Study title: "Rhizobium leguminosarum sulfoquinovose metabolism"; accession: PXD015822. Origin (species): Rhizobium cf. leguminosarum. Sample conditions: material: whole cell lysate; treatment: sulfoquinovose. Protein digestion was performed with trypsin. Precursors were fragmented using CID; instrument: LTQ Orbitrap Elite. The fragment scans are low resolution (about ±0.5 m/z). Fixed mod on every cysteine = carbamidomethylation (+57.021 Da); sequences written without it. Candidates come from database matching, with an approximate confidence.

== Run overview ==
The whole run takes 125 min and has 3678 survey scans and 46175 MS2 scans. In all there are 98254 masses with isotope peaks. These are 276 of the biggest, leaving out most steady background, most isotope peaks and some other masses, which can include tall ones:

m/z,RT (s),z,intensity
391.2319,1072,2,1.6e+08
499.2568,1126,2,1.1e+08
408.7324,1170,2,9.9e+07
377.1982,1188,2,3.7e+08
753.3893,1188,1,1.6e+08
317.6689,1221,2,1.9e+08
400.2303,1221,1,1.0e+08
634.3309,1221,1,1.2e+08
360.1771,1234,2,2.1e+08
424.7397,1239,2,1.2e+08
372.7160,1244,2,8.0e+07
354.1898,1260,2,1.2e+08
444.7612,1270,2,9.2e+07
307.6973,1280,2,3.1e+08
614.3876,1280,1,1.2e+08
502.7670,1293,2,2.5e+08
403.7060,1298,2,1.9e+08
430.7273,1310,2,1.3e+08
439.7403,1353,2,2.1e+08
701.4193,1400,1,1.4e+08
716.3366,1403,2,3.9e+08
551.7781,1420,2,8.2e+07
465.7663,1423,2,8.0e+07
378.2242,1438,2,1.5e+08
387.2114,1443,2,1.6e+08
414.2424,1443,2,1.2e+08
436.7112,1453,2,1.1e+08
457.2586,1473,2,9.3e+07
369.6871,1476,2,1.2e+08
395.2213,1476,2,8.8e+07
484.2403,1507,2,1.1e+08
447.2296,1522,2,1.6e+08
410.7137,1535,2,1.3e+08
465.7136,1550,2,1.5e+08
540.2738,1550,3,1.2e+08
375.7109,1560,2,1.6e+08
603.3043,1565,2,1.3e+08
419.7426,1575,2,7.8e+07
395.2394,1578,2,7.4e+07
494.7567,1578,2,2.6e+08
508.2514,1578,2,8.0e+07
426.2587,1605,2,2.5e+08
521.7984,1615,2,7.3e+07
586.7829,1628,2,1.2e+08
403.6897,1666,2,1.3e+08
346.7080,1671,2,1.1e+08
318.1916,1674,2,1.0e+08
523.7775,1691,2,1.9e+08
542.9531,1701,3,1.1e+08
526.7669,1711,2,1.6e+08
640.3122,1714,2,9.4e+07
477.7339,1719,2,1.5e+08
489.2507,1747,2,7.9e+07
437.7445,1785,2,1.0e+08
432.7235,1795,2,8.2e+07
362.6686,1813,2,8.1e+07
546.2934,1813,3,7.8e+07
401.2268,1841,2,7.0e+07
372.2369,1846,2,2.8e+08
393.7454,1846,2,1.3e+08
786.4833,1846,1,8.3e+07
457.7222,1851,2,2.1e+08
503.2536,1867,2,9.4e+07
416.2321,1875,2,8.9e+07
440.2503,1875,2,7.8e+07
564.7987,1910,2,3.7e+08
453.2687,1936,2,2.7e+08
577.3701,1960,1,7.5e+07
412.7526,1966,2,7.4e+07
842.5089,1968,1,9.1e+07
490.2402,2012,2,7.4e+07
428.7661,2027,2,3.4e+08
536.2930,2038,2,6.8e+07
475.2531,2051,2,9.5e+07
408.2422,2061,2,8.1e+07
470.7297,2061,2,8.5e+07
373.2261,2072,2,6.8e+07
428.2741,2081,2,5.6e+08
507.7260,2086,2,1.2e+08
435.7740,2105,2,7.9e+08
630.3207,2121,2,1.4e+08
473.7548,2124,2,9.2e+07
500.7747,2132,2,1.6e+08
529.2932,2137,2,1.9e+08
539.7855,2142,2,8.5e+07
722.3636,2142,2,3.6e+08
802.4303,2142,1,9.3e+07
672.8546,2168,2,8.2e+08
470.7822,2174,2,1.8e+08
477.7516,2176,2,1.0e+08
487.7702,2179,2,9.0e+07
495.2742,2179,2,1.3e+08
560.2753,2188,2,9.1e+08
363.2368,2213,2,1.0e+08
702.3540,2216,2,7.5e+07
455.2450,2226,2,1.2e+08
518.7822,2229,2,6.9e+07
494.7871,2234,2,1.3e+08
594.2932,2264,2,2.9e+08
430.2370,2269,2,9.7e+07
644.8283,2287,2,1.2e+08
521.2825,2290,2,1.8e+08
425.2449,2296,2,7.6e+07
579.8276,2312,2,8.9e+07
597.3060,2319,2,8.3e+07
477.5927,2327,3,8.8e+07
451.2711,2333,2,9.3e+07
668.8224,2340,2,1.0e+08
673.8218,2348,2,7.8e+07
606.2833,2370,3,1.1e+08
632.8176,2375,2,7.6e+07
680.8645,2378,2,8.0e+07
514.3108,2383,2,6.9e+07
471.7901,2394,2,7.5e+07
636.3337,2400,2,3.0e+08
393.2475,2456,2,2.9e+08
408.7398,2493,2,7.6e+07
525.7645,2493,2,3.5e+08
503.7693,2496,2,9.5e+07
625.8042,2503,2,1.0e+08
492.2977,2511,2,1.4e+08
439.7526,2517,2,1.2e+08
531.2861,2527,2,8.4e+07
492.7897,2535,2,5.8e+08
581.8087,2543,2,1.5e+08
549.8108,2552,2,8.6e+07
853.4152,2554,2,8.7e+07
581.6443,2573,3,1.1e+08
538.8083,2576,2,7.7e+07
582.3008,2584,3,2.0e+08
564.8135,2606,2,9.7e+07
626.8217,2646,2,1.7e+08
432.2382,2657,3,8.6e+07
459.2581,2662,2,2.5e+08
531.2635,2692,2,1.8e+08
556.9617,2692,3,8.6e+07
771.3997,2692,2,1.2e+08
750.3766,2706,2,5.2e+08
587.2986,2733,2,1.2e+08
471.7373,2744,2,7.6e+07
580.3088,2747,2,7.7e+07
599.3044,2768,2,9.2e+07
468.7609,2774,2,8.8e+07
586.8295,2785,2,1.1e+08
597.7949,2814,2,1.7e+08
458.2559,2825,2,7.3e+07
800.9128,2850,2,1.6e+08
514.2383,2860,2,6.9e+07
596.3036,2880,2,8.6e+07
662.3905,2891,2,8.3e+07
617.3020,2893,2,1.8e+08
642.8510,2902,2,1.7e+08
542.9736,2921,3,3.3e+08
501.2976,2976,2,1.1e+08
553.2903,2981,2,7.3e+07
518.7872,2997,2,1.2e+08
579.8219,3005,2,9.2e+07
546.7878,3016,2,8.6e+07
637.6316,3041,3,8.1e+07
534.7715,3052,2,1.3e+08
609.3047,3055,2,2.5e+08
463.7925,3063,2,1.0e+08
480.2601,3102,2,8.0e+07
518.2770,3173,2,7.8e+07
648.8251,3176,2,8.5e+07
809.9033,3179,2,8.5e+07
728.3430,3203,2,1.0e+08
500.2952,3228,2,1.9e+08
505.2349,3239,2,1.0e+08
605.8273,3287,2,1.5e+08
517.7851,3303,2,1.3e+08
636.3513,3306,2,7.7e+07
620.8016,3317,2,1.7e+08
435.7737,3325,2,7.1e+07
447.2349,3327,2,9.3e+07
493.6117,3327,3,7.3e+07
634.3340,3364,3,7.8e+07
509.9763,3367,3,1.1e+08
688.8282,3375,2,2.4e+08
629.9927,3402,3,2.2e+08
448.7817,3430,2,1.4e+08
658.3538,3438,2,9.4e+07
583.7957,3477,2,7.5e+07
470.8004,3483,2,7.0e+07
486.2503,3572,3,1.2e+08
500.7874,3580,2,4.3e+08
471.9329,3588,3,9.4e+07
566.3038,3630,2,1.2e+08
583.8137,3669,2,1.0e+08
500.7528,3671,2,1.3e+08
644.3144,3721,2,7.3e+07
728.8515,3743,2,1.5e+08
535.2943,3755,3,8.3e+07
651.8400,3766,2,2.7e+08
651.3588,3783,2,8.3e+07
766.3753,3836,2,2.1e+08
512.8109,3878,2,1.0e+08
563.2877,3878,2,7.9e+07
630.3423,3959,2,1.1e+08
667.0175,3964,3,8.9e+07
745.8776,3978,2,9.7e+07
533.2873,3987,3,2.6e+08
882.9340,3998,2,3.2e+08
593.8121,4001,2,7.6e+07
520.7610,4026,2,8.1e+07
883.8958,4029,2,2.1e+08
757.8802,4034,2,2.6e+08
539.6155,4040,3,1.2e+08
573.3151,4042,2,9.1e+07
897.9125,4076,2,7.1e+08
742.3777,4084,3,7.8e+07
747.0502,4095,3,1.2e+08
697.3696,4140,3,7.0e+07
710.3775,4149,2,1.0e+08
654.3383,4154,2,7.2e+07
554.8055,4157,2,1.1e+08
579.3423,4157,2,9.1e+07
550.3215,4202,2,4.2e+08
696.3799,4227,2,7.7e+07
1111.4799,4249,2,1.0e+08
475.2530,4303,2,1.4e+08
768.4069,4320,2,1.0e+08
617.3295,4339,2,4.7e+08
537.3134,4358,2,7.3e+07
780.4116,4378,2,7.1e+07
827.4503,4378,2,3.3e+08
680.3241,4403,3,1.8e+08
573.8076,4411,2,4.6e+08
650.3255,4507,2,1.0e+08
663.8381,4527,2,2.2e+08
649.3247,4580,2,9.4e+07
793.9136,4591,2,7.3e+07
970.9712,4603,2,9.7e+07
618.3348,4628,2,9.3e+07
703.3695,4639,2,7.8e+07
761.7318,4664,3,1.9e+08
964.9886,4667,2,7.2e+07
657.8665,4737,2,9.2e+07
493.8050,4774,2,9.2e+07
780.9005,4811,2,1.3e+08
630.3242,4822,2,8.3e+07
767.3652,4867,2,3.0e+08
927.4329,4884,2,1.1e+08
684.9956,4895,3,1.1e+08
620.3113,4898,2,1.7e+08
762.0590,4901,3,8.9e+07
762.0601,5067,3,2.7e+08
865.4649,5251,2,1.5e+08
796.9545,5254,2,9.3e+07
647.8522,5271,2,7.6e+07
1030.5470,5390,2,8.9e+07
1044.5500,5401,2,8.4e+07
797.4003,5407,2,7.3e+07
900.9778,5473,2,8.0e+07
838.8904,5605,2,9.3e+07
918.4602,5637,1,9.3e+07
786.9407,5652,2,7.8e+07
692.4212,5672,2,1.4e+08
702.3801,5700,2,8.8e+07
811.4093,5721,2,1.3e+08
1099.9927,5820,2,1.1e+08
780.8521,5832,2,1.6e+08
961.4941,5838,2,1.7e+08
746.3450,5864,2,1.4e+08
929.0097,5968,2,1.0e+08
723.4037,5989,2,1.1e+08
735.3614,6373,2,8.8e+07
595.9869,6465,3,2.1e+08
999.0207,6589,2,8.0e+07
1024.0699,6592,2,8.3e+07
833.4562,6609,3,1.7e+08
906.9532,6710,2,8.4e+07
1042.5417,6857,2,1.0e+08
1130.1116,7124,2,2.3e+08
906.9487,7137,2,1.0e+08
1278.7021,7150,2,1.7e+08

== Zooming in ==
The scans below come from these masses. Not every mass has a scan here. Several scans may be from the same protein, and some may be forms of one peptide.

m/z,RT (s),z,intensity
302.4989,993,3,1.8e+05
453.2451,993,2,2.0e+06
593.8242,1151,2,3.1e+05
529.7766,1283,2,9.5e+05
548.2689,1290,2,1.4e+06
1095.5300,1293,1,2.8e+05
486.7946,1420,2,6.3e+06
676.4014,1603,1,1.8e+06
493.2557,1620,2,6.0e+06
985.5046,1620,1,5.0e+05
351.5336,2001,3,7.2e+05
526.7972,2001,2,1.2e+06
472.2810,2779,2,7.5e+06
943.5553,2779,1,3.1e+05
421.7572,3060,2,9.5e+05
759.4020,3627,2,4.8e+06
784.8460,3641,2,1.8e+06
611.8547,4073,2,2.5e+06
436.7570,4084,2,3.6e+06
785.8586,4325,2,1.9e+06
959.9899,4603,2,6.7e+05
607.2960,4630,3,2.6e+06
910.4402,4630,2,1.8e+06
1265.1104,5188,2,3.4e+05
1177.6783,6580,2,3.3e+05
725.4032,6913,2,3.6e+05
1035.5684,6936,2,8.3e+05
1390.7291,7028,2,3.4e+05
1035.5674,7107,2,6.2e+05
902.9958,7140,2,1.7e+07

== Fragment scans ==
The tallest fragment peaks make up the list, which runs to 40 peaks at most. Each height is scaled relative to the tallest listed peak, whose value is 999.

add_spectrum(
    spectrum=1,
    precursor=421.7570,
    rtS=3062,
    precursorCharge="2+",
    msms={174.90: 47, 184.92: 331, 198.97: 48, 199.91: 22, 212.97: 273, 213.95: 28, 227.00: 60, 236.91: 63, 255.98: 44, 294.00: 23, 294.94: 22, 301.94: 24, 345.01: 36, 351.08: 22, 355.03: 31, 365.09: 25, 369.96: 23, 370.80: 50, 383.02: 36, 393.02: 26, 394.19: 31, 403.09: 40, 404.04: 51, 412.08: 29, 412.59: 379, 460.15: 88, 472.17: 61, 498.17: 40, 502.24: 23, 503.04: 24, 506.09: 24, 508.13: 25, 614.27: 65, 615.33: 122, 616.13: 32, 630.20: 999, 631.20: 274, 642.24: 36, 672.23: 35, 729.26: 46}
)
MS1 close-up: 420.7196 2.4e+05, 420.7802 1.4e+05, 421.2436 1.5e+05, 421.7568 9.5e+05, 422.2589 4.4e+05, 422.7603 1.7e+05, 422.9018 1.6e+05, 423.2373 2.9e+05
Assigned peaks:
ion	m/z
y1	174.90
a2	184.92
b2	212.97
y3	345.01
b4	383.02
prec-H2O++	412.59
y4	460.15
b5	498.17
y6	630.20
y6 isotope	631.20
y7	729.26
Top candidate: LVGLDGIR (confidence 50%)

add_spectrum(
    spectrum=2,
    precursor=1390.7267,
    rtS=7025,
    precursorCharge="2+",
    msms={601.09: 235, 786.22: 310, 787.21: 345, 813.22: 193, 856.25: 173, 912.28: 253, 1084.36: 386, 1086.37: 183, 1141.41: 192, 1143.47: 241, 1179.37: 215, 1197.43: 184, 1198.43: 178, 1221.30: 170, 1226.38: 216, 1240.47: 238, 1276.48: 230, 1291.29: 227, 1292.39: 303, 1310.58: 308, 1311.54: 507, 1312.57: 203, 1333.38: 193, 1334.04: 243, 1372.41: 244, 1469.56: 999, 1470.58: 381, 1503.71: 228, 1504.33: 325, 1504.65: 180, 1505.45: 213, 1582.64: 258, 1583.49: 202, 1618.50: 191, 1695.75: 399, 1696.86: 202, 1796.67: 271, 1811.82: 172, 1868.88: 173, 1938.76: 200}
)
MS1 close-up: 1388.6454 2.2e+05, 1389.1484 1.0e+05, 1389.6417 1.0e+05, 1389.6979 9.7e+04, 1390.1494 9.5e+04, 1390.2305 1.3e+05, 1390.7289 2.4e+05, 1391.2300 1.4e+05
Assigned peaks:
ion	m/z
y6	601.09
y8	813.22
y9	912.28
b9	1084.36
y11	1141.41
b10-H2O	1179.37
b10	1197.43
y23++	1221.30
y12	1240.47
b11-H2O	1292.39
b11	1310.58
y13	1311.54
y13 isotope	1312.57
y25++	1334.04
y15	1469.56
y15 isotope	1470.58
y16	1582.64
y16 isotope	1583.49
y17	1695.75
y17 isotope	1696.86
y19	1938.76
Top candidate: IPQYPEIQDLLGTAVNDVLVGNADPK at M+1 (confidence 90%)

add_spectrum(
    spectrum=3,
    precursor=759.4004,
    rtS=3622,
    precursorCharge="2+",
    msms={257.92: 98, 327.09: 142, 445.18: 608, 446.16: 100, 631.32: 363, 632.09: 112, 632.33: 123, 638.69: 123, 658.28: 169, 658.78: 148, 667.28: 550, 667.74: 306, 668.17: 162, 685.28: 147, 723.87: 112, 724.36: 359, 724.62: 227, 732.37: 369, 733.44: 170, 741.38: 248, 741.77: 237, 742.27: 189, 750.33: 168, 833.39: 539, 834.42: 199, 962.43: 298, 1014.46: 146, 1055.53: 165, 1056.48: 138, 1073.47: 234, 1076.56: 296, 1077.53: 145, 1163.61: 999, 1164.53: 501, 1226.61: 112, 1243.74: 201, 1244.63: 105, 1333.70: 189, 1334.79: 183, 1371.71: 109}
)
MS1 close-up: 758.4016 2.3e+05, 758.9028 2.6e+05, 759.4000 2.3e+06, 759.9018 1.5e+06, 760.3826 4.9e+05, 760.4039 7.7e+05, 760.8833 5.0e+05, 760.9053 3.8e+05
Assigned peaks:
ion	m/z
y4	445.18
y4 isotope	446.16
y5	631.32
y12-H2O++	658.28
y12++	667.74
b7	685.28
y13++	724.36
y6	732.37
y6 isotope	733.44
prec-H2O++	750.33
y7	833.39
y7 isotope	834.42
y8	962.43
b10-H2O	1055.53
b10	1073.47
y9	1076.56
y9 isotope	1077.53
y10	1163.61
y10 isotope	1164.53
b12-NH3	1226.61
b12	1243.74
b12 isotope	1244.63
y12	1333.70
y12 isotope	1334.79
b13	1371.71
Top candidate: AIGLSNETTWGIQK (confidence 99%)

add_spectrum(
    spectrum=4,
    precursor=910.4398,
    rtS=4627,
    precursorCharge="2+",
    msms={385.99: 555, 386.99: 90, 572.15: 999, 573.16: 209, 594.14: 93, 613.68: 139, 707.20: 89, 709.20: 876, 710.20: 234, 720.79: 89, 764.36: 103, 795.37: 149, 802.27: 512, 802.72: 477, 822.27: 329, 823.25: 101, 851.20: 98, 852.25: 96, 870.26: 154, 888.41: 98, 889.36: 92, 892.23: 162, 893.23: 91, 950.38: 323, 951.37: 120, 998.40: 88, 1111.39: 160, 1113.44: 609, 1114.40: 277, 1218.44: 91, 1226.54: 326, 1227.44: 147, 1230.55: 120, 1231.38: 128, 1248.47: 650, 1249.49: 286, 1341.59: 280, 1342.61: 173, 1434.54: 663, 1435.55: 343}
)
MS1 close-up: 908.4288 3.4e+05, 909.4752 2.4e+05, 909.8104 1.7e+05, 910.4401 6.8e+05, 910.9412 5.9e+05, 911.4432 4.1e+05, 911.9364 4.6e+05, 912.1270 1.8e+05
Assigned peaks:
ion	m/z
y3	385.99
y3 isotope	386.99
y4	572.15
y4 isotope	573.16
b5	594.14
y9++	613.68
b6	707.20
y5	709.20
y5 isotope	710.20
y11++	720.79
y12++	802.27
y6	822.27
y6 isotope	823.25
b7	870.26
y7	950.38
y7 isotope	951.37
b8	998.40
b9	1111.39
y8	1113.44
y8 isotope	1114.40
y9	1226.54
y9 isotope	1227.44
b10-H2O	1230.55
b10-NH3	1231.38
b10	1248.47
b10 isotope	1249.49
y10	1341.59
y10 isotope	1342.61
b11	1434.54
b11 isotope	1435.55
Top candidate: TDYVDLYQIHWPNR (confidence 99%)

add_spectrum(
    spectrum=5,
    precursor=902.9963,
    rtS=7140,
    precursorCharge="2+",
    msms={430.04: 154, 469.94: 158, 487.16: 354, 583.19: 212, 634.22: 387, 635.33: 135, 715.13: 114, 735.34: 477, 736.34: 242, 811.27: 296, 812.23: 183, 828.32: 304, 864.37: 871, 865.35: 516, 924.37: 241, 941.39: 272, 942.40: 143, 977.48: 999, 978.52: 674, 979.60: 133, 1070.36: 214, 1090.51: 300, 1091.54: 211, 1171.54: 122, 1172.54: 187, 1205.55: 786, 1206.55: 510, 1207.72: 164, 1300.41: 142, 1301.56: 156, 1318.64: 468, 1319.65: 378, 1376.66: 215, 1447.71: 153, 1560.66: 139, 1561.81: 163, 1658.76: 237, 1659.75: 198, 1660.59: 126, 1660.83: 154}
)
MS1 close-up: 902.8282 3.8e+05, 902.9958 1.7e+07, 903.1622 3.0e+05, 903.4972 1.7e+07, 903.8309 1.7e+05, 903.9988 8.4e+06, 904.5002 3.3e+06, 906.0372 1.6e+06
Assigned peaks:
ion	m/z
b5 or y5	487.16
b6-NH3	583.19
y6	634.22
y6 isotope	635.33
b7	715.13
y7	735.34
y7 isotope	736.34
b8-NH3	811.27
b8-NH3 isotope	812.23
b8	828.32
y8	864.37
y8 isotope	865.35
b9-NH3	924.37
b9	941.39
b9 isotope	942.40
y9	977.48
y9 isotope	978.52
b10	1070.36
y10	1090.51
y10 isotope	1091.54
b11	1171.54
y11	1205.55
y11 isotope	1206.55
b12-NH3	1301.56
y12	1318.64
y12 isotope	1319.65
b16	1658.76
b16 isotope	1659.75
Top candidate: AVANMLDILETFGALVK (confidence 99%)

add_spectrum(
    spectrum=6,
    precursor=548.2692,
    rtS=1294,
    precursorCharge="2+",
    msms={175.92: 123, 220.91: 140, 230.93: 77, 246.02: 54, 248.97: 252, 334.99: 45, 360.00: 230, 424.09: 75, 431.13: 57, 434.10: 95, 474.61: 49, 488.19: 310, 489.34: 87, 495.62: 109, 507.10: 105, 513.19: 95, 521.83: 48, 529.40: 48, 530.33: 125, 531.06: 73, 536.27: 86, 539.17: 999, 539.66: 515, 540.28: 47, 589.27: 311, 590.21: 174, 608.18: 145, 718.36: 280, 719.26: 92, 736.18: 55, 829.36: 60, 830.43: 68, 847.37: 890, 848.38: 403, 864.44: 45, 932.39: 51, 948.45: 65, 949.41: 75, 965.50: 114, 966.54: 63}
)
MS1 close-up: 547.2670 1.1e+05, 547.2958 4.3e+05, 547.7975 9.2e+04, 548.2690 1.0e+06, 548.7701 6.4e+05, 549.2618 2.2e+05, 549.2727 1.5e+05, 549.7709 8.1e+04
Assigned peaks:
ion	m/z
b2-H2O	230.93
y2	246.02
b2	248.97
y8++	424.09
y4	431.13
y9++	474.61
y5	488.19
y5 isotope	489.34
b4	507.10
prec-H2O++	539.17
y6	589.27
b5	608.18
y7	718.36
y7 isotope	719.26
b7	736.18
y8-H2O	829.36
y8-NH3	830.43
y8	847.37
y8 isotope	848.38
b9-NH3	932.39
y9	948.45
b9	949.41
Top candidate: FTEETGANVK (confidence 99%)

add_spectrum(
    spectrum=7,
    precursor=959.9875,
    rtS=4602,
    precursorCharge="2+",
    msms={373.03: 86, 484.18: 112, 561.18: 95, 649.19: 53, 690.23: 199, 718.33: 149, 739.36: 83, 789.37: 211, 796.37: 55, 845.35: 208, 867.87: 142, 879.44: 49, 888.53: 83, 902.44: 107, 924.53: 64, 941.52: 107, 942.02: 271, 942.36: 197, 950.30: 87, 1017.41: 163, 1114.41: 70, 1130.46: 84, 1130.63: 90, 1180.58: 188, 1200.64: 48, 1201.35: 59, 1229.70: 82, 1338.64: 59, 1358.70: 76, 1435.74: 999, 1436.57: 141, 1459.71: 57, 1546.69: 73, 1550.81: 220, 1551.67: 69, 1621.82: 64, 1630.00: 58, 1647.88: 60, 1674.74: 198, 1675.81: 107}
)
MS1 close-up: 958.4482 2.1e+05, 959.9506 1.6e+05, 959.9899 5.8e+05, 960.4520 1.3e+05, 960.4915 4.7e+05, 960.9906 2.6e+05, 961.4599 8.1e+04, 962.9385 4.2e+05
Assigned peaks:
ion	m/z
y3	373.03
b5	484.18
y5	561.18
y6	690.23
y13++	718.33
b8	739.36
y7	789.37
y16++	867.87
y8	888.53
b9	902.44
y17++	924.53
y9	1017.41
b11	1130.63
y10	1180.58
b12	1229.70
y12	1338.64
b13	1358.70
y13	1435.74
y13 isotope	1436.57
b14	1459.71
b15	1546.69
y14	1550.81
y14 isotope	1551.67
y15	1621.82
b16-H2O	1630.00
b16	1647.88
Top candidate: ALLADPSAYEVVETSTPR (confidence 99%)

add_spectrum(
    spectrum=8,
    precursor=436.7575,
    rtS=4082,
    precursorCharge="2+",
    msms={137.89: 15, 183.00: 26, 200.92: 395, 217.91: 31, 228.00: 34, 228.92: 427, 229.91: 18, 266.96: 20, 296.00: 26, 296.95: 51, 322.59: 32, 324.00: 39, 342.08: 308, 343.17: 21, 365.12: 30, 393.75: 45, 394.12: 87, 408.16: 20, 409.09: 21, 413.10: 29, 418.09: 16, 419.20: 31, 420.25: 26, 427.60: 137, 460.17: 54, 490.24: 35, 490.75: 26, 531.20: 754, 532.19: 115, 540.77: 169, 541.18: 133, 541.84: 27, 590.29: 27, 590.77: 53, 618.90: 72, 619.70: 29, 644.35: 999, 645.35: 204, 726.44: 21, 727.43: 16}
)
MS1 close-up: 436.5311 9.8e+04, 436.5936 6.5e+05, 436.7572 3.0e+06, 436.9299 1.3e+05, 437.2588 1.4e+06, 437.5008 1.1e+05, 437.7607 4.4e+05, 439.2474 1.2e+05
Assigned peaks:
ion	m/z
a2	200.92
y2	217.91
b2	228.92
y6++	322.59
b3-H2O	324.00
b3	342.08
b4	413.10
prec-H2O++	427.60
y4	460.17
y5	531.20
y5 isotope	532.19
y6	644.35
y6 isotope	645.35
b7	726.44
Top candidate: DLIAELAK (confidence 70%); alternatively EVLAEIAK (confidence 10%)
More than one peptide fits the precursor and some of the fragments.

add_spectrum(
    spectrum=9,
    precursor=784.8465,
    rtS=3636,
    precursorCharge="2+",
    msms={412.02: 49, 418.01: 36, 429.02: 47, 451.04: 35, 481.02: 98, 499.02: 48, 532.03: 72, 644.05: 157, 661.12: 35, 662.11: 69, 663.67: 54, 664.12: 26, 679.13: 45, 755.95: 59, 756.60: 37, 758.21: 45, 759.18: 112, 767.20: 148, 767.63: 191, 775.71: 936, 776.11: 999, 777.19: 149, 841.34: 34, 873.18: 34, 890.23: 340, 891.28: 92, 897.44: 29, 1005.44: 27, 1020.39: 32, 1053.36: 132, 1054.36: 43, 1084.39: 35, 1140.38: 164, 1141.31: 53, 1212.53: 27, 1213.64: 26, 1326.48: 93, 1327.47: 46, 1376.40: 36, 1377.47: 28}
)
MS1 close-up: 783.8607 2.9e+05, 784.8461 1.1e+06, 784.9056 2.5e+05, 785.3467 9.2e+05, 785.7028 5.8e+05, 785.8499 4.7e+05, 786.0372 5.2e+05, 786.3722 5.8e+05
Assigned peaks:
ion	m/z
b3-NH3	412.02
y3	418.01
b3	429.02
b4-NH3	499.02
y4	532.03
y10++	663.67
y6-H2O	758.21
y6-NH3	759.18
prec-H2O++	775.71
y7	890.23
y7 isotope	891.28
b8-NH3	1020.39
y8	1053.36
y8 isotope	1054.36
y9	1140.38
y9 isotope	1141.31
y10	1326.48
y10 isotope	1327.47
b11-H2O	1376.40
Top candidate: QNWSYNPFNQDR (confidence 99%)

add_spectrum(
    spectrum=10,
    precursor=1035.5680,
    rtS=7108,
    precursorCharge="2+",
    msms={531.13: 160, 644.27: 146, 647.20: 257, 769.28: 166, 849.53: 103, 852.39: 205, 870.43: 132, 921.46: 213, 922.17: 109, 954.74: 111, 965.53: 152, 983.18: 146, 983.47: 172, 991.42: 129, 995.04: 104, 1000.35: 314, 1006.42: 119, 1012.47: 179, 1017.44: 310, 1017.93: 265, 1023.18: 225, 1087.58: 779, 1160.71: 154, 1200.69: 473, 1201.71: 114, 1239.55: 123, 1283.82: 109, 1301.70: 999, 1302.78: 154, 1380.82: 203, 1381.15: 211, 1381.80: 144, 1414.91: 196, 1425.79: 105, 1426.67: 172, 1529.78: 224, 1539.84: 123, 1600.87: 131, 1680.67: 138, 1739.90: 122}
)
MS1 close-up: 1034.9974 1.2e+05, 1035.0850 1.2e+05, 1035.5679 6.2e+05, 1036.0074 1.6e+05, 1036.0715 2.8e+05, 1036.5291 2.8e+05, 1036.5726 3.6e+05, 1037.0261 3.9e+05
Assigned peaks:
ion	m/z
y5	531.13
y6	644.27
b8	769.28
b9-H2O	852.39
b9	870.43
y18++	921.46
b10-H2O	965.53
b10	983.47
y9	1000.35
y10	1087.58
y11	1200.69
y11 isotope	1201.71
y12	1301.70
y12 isotope	1302.78
y13	1414.91
b14	1426.67
y14	1529.78
b15	1539.84
y15	1600.87
b17	1739.90
Top candidate: IDIGAADITLSNEILAEIAK (confidence 99%)

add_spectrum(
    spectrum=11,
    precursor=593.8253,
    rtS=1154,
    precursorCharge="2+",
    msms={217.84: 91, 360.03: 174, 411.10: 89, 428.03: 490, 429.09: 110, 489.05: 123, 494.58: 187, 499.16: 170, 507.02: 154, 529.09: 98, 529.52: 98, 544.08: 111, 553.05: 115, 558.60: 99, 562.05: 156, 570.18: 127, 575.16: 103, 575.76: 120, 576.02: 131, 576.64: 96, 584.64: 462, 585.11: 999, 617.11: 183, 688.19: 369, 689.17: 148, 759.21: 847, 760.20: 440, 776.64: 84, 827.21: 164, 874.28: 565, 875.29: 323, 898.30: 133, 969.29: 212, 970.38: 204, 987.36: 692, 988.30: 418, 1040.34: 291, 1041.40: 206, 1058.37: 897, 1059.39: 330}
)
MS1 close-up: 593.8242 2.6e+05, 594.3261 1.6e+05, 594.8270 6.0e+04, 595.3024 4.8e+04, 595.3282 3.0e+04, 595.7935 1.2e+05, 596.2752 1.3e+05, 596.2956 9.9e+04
Assigned peaks:
ion	m/z
y2	217.84
y4	360.03
b4-NH3	411.10
b4	428.03
b4 isotope	429.09
y5	489.05
y10++	494.58
b5	499.16
y11++	529.52
b6-NH3	553.05
b6	570.18
prec-H2O++	585.11
y6	617.11
y7	688.19
y7 isotope	689.17
y8	759.21
y8 isotope	760.20
b8	827.21
y9	874.28
y9 isotope	875.29
b9	898.30
b10	969.29
y10	987.36
y10 isotope	988.30
b11	1040.34
y11	1058.37
y11 isotope	1059.39
Top candidate: KALDAAQEAAAK (confidence 99%)

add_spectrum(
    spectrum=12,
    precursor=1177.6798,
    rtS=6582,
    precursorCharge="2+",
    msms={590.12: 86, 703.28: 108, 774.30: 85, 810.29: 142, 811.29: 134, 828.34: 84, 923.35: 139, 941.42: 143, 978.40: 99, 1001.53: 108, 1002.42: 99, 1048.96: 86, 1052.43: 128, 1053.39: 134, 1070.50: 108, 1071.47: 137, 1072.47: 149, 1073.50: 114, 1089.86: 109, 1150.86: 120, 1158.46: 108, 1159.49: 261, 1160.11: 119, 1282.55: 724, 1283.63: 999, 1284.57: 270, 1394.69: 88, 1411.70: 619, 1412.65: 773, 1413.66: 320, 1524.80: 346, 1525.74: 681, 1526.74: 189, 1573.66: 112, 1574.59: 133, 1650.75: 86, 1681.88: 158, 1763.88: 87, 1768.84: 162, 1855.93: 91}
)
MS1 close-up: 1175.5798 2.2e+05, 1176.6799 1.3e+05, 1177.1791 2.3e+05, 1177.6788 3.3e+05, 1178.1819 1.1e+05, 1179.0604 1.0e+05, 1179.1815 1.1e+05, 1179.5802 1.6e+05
Assigned peaks:
ion	m/z
b8-H2O	810.29
b8	828.34
b9-H2O	923.35
b9	941.42
b10-H2O	1052.43
b10-NH3	1053.39
b10 or y10	1070.50
b14-H2O	1394.69
b14	1412.65
b15	1525.74
Top candidate: AVANMLDILETLGALVKEGKIR (confidence 70%)

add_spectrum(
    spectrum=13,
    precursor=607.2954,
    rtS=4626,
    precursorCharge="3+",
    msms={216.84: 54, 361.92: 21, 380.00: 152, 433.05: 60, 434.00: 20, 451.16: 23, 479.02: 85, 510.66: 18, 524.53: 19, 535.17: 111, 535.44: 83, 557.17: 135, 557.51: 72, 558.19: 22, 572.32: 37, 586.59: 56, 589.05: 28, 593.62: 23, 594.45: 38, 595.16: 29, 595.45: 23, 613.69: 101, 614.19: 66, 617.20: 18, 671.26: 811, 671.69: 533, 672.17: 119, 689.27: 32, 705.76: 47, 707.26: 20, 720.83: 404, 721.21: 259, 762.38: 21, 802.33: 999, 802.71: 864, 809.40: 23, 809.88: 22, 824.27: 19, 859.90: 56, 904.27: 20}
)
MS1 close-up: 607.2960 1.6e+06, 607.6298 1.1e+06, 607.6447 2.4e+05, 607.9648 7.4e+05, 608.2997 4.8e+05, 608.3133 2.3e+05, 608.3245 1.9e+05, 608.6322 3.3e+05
Same neutral mass as scan 4, in a different charge state and at about the same time. Shared peaks include that scan's b6, y4, y9++, y11++ and y12++.
Assigned peaks:
ion	m/z
b2	216.84
b3-H2O	361.92
b3	380.00
b4	479.02
y12+++	535.17
y8++	557.17
y4	572.32
y9++	613.69
y10++	671.26
b6-H2O	689.27
b6	707.26
y11++	720.83
y12++	802.33
y13++	859.90
Top candidate: TDYVDLYQIHWPNR (confidence 99%)

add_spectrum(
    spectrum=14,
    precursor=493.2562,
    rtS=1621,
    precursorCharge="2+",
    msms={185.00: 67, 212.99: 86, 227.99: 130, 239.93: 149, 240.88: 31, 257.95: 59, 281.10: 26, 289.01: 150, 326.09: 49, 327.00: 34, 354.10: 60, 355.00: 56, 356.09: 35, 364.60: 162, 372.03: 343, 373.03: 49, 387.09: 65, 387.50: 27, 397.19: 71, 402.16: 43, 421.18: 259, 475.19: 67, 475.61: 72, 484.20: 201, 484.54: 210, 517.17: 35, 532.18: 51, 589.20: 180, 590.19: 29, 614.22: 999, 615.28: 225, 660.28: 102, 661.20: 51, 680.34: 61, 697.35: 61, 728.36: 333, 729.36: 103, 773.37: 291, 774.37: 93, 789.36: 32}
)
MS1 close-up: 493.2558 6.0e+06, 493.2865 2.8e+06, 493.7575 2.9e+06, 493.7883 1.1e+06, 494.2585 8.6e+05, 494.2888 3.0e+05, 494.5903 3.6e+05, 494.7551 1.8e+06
Assigned peaks:
ion	m/z
b3-H2O	239.93
b3	257.95
y3	289.01
b4-H2O	354.10
y7++	364.60
b4	372.03
b4 isotope	373.03
y4	402.16
y8++	421.18
prec-H2O++	484.20
y5	517.17
y6	614.22
y6 isotope	615.28
b7-NH3	680.34
b7	697.35
y7	728.36
y7 isotope	729.36
Top candidate: GSINPDIGGR (confidence 99%)

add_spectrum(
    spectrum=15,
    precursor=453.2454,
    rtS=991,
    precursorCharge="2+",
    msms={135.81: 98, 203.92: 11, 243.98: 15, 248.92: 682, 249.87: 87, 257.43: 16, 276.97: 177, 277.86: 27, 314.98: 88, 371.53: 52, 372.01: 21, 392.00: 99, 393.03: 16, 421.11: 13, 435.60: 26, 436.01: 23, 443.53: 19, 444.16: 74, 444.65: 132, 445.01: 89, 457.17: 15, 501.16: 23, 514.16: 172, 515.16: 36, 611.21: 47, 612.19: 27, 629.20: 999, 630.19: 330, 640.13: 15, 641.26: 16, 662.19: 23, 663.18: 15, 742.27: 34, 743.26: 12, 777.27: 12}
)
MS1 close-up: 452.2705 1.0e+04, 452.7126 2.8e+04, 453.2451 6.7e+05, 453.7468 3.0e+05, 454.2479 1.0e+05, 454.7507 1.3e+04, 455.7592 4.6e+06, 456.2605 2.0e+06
Assigned peaks:
ion	m/z
a2	248.92
b2	276.97
y6++	314.98
b3	392.00
b3 isotope	393.03
prec-H2O++	444.16
prec-NH3++	445.01
y5	514.16
y5 isotope	515.16
y6-H2O	611.21
y6	629.20
y6 isotope	630.19
b6	662.19
Top candidate: YIDGGRPK (confidence 99%)

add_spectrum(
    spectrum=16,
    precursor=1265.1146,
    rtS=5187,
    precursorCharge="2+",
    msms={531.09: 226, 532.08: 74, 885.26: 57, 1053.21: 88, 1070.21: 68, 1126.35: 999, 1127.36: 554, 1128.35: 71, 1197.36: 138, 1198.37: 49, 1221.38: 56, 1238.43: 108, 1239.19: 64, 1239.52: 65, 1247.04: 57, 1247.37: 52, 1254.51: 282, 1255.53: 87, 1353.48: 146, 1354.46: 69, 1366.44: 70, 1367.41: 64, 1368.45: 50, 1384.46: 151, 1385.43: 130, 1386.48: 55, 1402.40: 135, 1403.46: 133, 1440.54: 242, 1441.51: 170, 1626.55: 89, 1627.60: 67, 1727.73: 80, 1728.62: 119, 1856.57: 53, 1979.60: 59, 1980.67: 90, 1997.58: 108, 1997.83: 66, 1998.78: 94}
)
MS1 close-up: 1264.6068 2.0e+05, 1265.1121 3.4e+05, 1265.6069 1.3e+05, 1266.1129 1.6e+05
Assigned peaks:
ion	m/z
y5	531.09
y5 isotope	532.08
b9-NH3	885.26
b10-H2O	1070.21
y10	1126.35
y10 isotope	1127.36
y11	1197.36
y11 isotope	1198.37
y12	1254.51
y13	1353.48
y13 isotope	1354.46
b14-H2O	1384.46
b14	1402.40
b14 isotope	1403.46
y14	1440.54
y14 isotope	1441.51
y15	1626.55
y15 isotope	1627.60
y16	1727.73
b19-H2O	1979.60
b19-NH3	1980.67
b19	1997.58
Top candidate: QGIAATMQTWSVGAPGYYDPSISK at M+1 (confidence 90%)

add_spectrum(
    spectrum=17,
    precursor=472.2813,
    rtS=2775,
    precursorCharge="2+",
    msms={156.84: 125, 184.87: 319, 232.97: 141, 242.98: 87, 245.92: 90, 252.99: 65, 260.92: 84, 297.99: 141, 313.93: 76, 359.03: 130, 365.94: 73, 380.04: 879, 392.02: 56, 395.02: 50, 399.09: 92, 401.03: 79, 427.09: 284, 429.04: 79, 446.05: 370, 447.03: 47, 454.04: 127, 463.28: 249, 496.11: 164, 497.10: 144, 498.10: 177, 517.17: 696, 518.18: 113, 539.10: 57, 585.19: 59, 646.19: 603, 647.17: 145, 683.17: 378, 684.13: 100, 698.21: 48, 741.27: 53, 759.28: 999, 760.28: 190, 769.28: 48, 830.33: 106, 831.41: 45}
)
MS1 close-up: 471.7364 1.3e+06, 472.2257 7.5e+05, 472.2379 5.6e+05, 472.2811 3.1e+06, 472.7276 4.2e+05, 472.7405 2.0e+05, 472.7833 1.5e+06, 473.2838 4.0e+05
Assigned peaks:
ion	m/z
y1-H2O or a2	156.84
b2	184.87
y2	245.92
b3	297.99
y3	359.03
y7++	380.04
a4	399.09
b4	427.09
y4-NH3	429.04
y4	446.05
y4 isotope	447.03
prec-H2O++	463.28
b5	498.10
y5	517.17
y5 isotope	518.18
b6	585.19
y6	646.19
y6 isotope	647.17
b7	698.21
y7	759.28
y7 isotope	760.28
b8	769.28
y8	830.33
y8 isotope	831.41
Top candidate: LALEASLAR (confidence 99%)

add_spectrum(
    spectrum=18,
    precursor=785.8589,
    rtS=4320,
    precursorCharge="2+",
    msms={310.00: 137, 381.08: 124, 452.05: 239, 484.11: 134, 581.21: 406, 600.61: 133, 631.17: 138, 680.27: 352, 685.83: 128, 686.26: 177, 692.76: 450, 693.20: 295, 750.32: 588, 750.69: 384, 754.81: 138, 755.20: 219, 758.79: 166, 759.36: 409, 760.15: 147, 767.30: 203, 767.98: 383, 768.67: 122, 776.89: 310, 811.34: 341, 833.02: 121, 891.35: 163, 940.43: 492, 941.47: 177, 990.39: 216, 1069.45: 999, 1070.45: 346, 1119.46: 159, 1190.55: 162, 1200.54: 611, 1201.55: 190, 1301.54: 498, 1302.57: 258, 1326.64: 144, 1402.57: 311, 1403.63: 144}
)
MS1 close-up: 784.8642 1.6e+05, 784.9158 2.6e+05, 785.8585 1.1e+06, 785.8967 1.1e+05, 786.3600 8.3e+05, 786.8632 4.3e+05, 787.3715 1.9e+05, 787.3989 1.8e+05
Assigned peaks:
ion	m/z
y2	310.00
y3	381.08
b5-H2O	484.11
y5	581.21
y10++	600.61
b6	631.17
y6	680.27
y13++	750.32
prec-H2O++	776.89
y7	811.34
b8	891.35
y8	940.43
y8 isotope	941.47
b9	990.39
y9	1069.45
y9 isotope	1070.45
b10	1119.46
b11	1190.55
y10	1200.54
y10 isotope	1201.55
y11	1301.54
y11 isotope	1302.57
y12	1402.57
y12 isotope	1403.63
Top candidate: APTTMEEMVEAAYK (confidence 99%)

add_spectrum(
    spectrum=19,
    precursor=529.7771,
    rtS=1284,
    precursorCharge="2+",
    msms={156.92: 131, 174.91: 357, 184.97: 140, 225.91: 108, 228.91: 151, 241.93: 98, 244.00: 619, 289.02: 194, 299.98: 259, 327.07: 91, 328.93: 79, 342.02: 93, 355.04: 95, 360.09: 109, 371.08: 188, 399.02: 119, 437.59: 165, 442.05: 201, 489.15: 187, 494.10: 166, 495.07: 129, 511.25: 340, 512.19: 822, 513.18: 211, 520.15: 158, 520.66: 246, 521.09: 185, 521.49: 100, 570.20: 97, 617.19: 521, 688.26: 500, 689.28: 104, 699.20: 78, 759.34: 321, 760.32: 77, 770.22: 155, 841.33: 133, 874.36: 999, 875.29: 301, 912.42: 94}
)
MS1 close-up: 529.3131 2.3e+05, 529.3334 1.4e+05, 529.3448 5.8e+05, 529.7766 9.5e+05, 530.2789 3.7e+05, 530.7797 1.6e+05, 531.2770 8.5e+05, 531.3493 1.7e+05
Relative to scan 11, this peptide measures about 128.10 Da lighter. The peaks in common include scan 11's y4, y5, y6, y7, y8, y9 and y10++. Shifted by that mass: scan 11's b4 to 299.98 (b3 here), b5 to 371.08 (b4 here), b6 to 442.05 (b5 here), b8 to 699.20 (b7 here), b9 to 770.22 (b8 here).
Assigned peaks:
ion	m/z
a2	156.92
b2	184.97
y3	289.02
b3	299.98
y4-H2O	342.02
y4	360.09
b4	371.08
y9++	437.59
b5	442.05
y5	489.15
y10++	494.10
prec-H2O++	520.66
b6	570.20
y6	617.19
y7	688.26
y7 isotope	689.28
b7	699.20
y8	759.34
y8 isotope	760.32
b8	770.22
b9	841.33
y9	874.36
y9 isotope	875.29
b10	912.42
Top candidate: ALDAAQEAAAK (confidence 99%)

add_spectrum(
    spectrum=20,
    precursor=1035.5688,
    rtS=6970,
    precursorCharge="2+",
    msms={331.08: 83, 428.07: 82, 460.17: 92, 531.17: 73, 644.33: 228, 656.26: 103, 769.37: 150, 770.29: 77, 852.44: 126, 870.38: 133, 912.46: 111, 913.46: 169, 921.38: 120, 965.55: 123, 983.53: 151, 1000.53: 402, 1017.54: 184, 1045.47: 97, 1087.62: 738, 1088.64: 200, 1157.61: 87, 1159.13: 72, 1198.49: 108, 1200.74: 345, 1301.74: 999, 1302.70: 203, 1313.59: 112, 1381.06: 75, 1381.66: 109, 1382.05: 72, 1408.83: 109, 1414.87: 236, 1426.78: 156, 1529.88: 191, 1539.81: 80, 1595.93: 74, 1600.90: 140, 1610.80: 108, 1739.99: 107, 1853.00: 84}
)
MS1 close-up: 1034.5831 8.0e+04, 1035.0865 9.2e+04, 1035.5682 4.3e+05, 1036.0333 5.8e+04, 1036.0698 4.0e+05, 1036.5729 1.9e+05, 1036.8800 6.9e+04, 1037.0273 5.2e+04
The same precursor as scan 10, but 2 min earlier. Shared peaks include scan 10's y9, y10, y11, y12, y13, y14, y15 and y18++.
Assigned peaks:
ion	m/z
y3	331.08
y4	460.17
y5	531.17
y6	644.33
b7	656.26
b8	769.37
b8 isotope	770.29
b9-H2O	852.44
b9	870.38
y18++	921.38
b10-H2O	965.55
b10	983.53
y9	1000.53
y10	1087.62
y10 isotope	1088.64
y11	1200.74
y12	1301.74
y12 isotope	1302.70
b13	1313.59
b14-H2O	1408.83
y13	1414.87
b14	1426.78
y14	1529.88
b15	1539.81
y15	1600.90
b16	1610.80
b17	1739.99
b18	1853.00
Top candidate: IDIGAADITLSNEILAEIAK (confidence 99%)

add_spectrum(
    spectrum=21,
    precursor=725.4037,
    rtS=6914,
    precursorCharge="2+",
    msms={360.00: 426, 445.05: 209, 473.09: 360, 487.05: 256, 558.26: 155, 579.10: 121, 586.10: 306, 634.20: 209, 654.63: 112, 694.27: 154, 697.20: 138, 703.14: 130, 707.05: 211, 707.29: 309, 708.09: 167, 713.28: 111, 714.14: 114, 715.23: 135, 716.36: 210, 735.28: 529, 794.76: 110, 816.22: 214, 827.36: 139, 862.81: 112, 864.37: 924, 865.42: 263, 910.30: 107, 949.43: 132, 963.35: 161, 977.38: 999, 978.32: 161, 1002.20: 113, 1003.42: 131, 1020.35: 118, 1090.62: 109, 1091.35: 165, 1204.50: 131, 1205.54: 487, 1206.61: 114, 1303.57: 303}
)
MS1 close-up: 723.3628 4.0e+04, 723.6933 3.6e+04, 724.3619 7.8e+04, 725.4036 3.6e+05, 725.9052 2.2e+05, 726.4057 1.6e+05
Compared with scan 5, the neutral mass is about 355.19 Da lighter. Recurring here: scan 5's y6, y7, y8, y9, y10 and y11. Moved by the same mass: scan 5's b7 to 360.00 (b3 here), b8 to 473.09 (b4 here), b9 to 586.10 (b5 here), b10 to 715.23 (b6 here), b11 to 816.22 (b7 here).
Assigned peaks:
ion	m/z
b3	360.00
a4	445.05
b4	473.09
y5	487.05
a5	558.26
b5	586.10
y6	634.20
b6-H2O	697.20
b6	715.23
prec-H2O++	716.36
y7	735.28
b7	816.22
y8	864.37
y8 isotope	865.42
b8	963.35
y9	977.38
y9 isotope	978.32
b9	1020.35
y10	1090.62
b10	1091.35
b11	1204.50
y11	1205.54
y11 isotope	1206.61
b12	1303.57
Top candidate: MLDILETFGALVK (confidence 99%)

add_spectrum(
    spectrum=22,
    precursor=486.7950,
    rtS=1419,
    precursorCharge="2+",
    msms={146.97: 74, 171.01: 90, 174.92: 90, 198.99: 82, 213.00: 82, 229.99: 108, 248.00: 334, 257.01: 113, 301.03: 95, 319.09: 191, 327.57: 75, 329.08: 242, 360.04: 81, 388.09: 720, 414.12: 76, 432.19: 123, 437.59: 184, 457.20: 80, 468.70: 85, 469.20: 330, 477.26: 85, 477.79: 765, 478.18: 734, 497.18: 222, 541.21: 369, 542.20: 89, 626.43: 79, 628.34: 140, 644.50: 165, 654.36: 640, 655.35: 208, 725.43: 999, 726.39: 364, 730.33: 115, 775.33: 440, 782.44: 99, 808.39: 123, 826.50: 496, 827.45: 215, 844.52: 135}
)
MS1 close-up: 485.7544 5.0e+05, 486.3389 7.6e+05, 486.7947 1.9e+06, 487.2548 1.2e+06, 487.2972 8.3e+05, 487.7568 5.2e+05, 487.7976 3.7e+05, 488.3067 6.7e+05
Assigned peaks:
ion	m/z
y1	146.97
y2-H2O	229.99
y2	248.00
a3 or y3-H2O	301.03
y3	319.09
b6++	327.57
b3	329.08
y4	432.19
prec-H2O++	477.79
b5	541.21
b5 isotope	542.20
y6	644.50
b6	654.36
b6 isotope	655.35
b7	725.43
b7 isotope	726.39
b8-H2O	808.39
b8	826.50
b8 isotope	827.45
Top candidate: RGDIVLATK (confidence 99%)

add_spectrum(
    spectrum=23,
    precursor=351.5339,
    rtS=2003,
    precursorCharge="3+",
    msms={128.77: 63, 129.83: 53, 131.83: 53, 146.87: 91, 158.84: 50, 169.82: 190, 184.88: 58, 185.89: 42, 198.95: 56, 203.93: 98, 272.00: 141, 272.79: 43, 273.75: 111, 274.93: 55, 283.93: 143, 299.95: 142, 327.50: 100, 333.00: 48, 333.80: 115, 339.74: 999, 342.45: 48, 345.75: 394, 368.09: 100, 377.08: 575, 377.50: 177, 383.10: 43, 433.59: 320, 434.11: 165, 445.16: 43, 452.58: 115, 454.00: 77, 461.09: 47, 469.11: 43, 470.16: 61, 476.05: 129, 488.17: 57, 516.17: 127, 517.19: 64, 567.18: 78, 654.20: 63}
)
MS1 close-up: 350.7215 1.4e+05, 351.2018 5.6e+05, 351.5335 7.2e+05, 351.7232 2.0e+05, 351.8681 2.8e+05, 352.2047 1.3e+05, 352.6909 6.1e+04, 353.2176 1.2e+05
Assigned peaks:
ion	m/z
y1	146.87
a2	272.00
y2 or y5++	283.93
b2	299.95
y6++	327.50
prec-H2O+++	345.75
y7-H2O++	368.09
y7++	377.08
y3	383.10
y8++	433.59
y4	470.16
y5	567.18
y6	654.20
Top candidate: WLVSPSVHK (confidence 99%)

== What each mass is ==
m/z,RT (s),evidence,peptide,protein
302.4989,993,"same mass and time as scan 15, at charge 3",YIDGGRPK,Aldo/keto reductase (A0A7Y2R2C8)
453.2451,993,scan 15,YIDGGRPK,Aldo/keto reductase (A0A7Y2R2C8)
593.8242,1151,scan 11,KALDAAQEAAAK,Sugar ABC transporter (A0A154I9K6)
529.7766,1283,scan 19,ALDAAQEAAAK,Sugar ABC transporter (A0A154I9K6)
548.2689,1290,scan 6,FTEETGANVK,Sugar ABC transporter (A0A154I9K6)
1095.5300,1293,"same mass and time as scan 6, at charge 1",FTEETGANVK,Sugar ABC transporter (A0A154I9K6)
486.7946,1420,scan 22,RGDIVLATK,Aldo/keto reductase (A0A7Y2R2C8)
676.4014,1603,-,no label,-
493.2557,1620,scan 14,GSINPDIGGR,Aldo/keto reductase (A0A7Y2R2C8)
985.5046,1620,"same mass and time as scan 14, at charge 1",GSINPDIGGR,Aldo/keto reductase (A0A7Y2R2C8)
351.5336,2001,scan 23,WLVSPSVHK,a variant or close relative of Sugar ABC transporter (A0A154I9K6)
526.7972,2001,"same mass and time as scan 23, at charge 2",WLVSPSVHK,a variant or close relative of Sugar ABC transporter (A0A154I9K6)
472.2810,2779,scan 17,LALEASLAR,Aldo/keto reductase (A0A7Y2R2C8)
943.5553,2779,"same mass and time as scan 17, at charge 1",LALEASLAR,Aldo/keto reductase (A0A7Y2R2C8)
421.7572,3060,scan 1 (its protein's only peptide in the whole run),LVGLDGIR (uncertain),"Acyltransferase (A0A444ICK4), if the peptide is right (rests on one peptide)"
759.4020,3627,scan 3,AIGLSNETTWGIQK,Aldo/keto reductase (A0A7Y2R2C8)
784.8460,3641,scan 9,QNWSYNPFNQDR,Aldo/keto reductase (A0A7Y2R2C8)
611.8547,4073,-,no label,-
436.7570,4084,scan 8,DLIAELAK (uncertain),-
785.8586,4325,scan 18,APTTMEEMVEAAYK,Sugar ABC transporter (A0A154I9K6)
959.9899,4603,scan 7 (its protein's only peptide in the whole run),ALLADPSAYEVVETSTPR,lpxC (rests on one peptide)
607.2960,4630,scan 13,TDYVDLYQIHWPNR,Aldo/keto reductase (A0A7Y2R2C8)
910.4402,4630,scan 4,TDYVDLYQIHWPNR,Aldo/keto reductase (A0A7Y2R2C8)
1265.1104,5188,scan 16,QGIAATMQTWSVGAPGYYDPSISK at M+1,Sugar ABC transporter (A0A154I9K6)
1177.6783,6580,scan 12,AVANMLDILETLGALVKEGKIR (uncertain),"a variant or close relative of Aldo/keto reductase (A0A7Y2R2C8), if the peptide is right"
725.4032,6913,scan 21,MLDILETFGALVK,Aldo/keto reductase (A0A7Y2R2C8)
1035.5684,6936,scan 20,IDIGAADITLSNEILAEIAK,Aldo/keto reductase (A0A7Y2R2C8)
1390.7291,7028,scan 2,IPQYPEIQDLLGTAVNDVLVGNADPK at M+1,Sugar ABC transporter (A0A154I9K6)
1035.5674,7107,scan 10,IDIGAADITLSNEILAEIAK,Aldo/keto reductase (A0A7Y2R2C8)
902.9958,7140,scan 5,AVANMLDILETFGALVK,Aldo/keto reductase (A0A7Y2R2C8)

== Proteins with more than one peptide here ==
- Scans 2, 6, 11, 16, 18, 19 and 23: 7 peptides of Sugar ABC transporter (A4A59_32390, A0A154I9K6, Rhizobium leguminosarum) or of its close relatives.
- Scans 3, 4, 5, 9, 10, 13, 14, 15, 17, 20, 21 and 22: 10 peptides of Aldo/keto reductase (HLI17_06495, A0A7Y2R2C8, Rhizobium laguerreae). These scans cover residues 80-88, 110-118, 121-134, 141-152, 155-171, 177-190, 247-254, 258-267 and 319-338 of its 347 residues. Scan 12 may belong here too.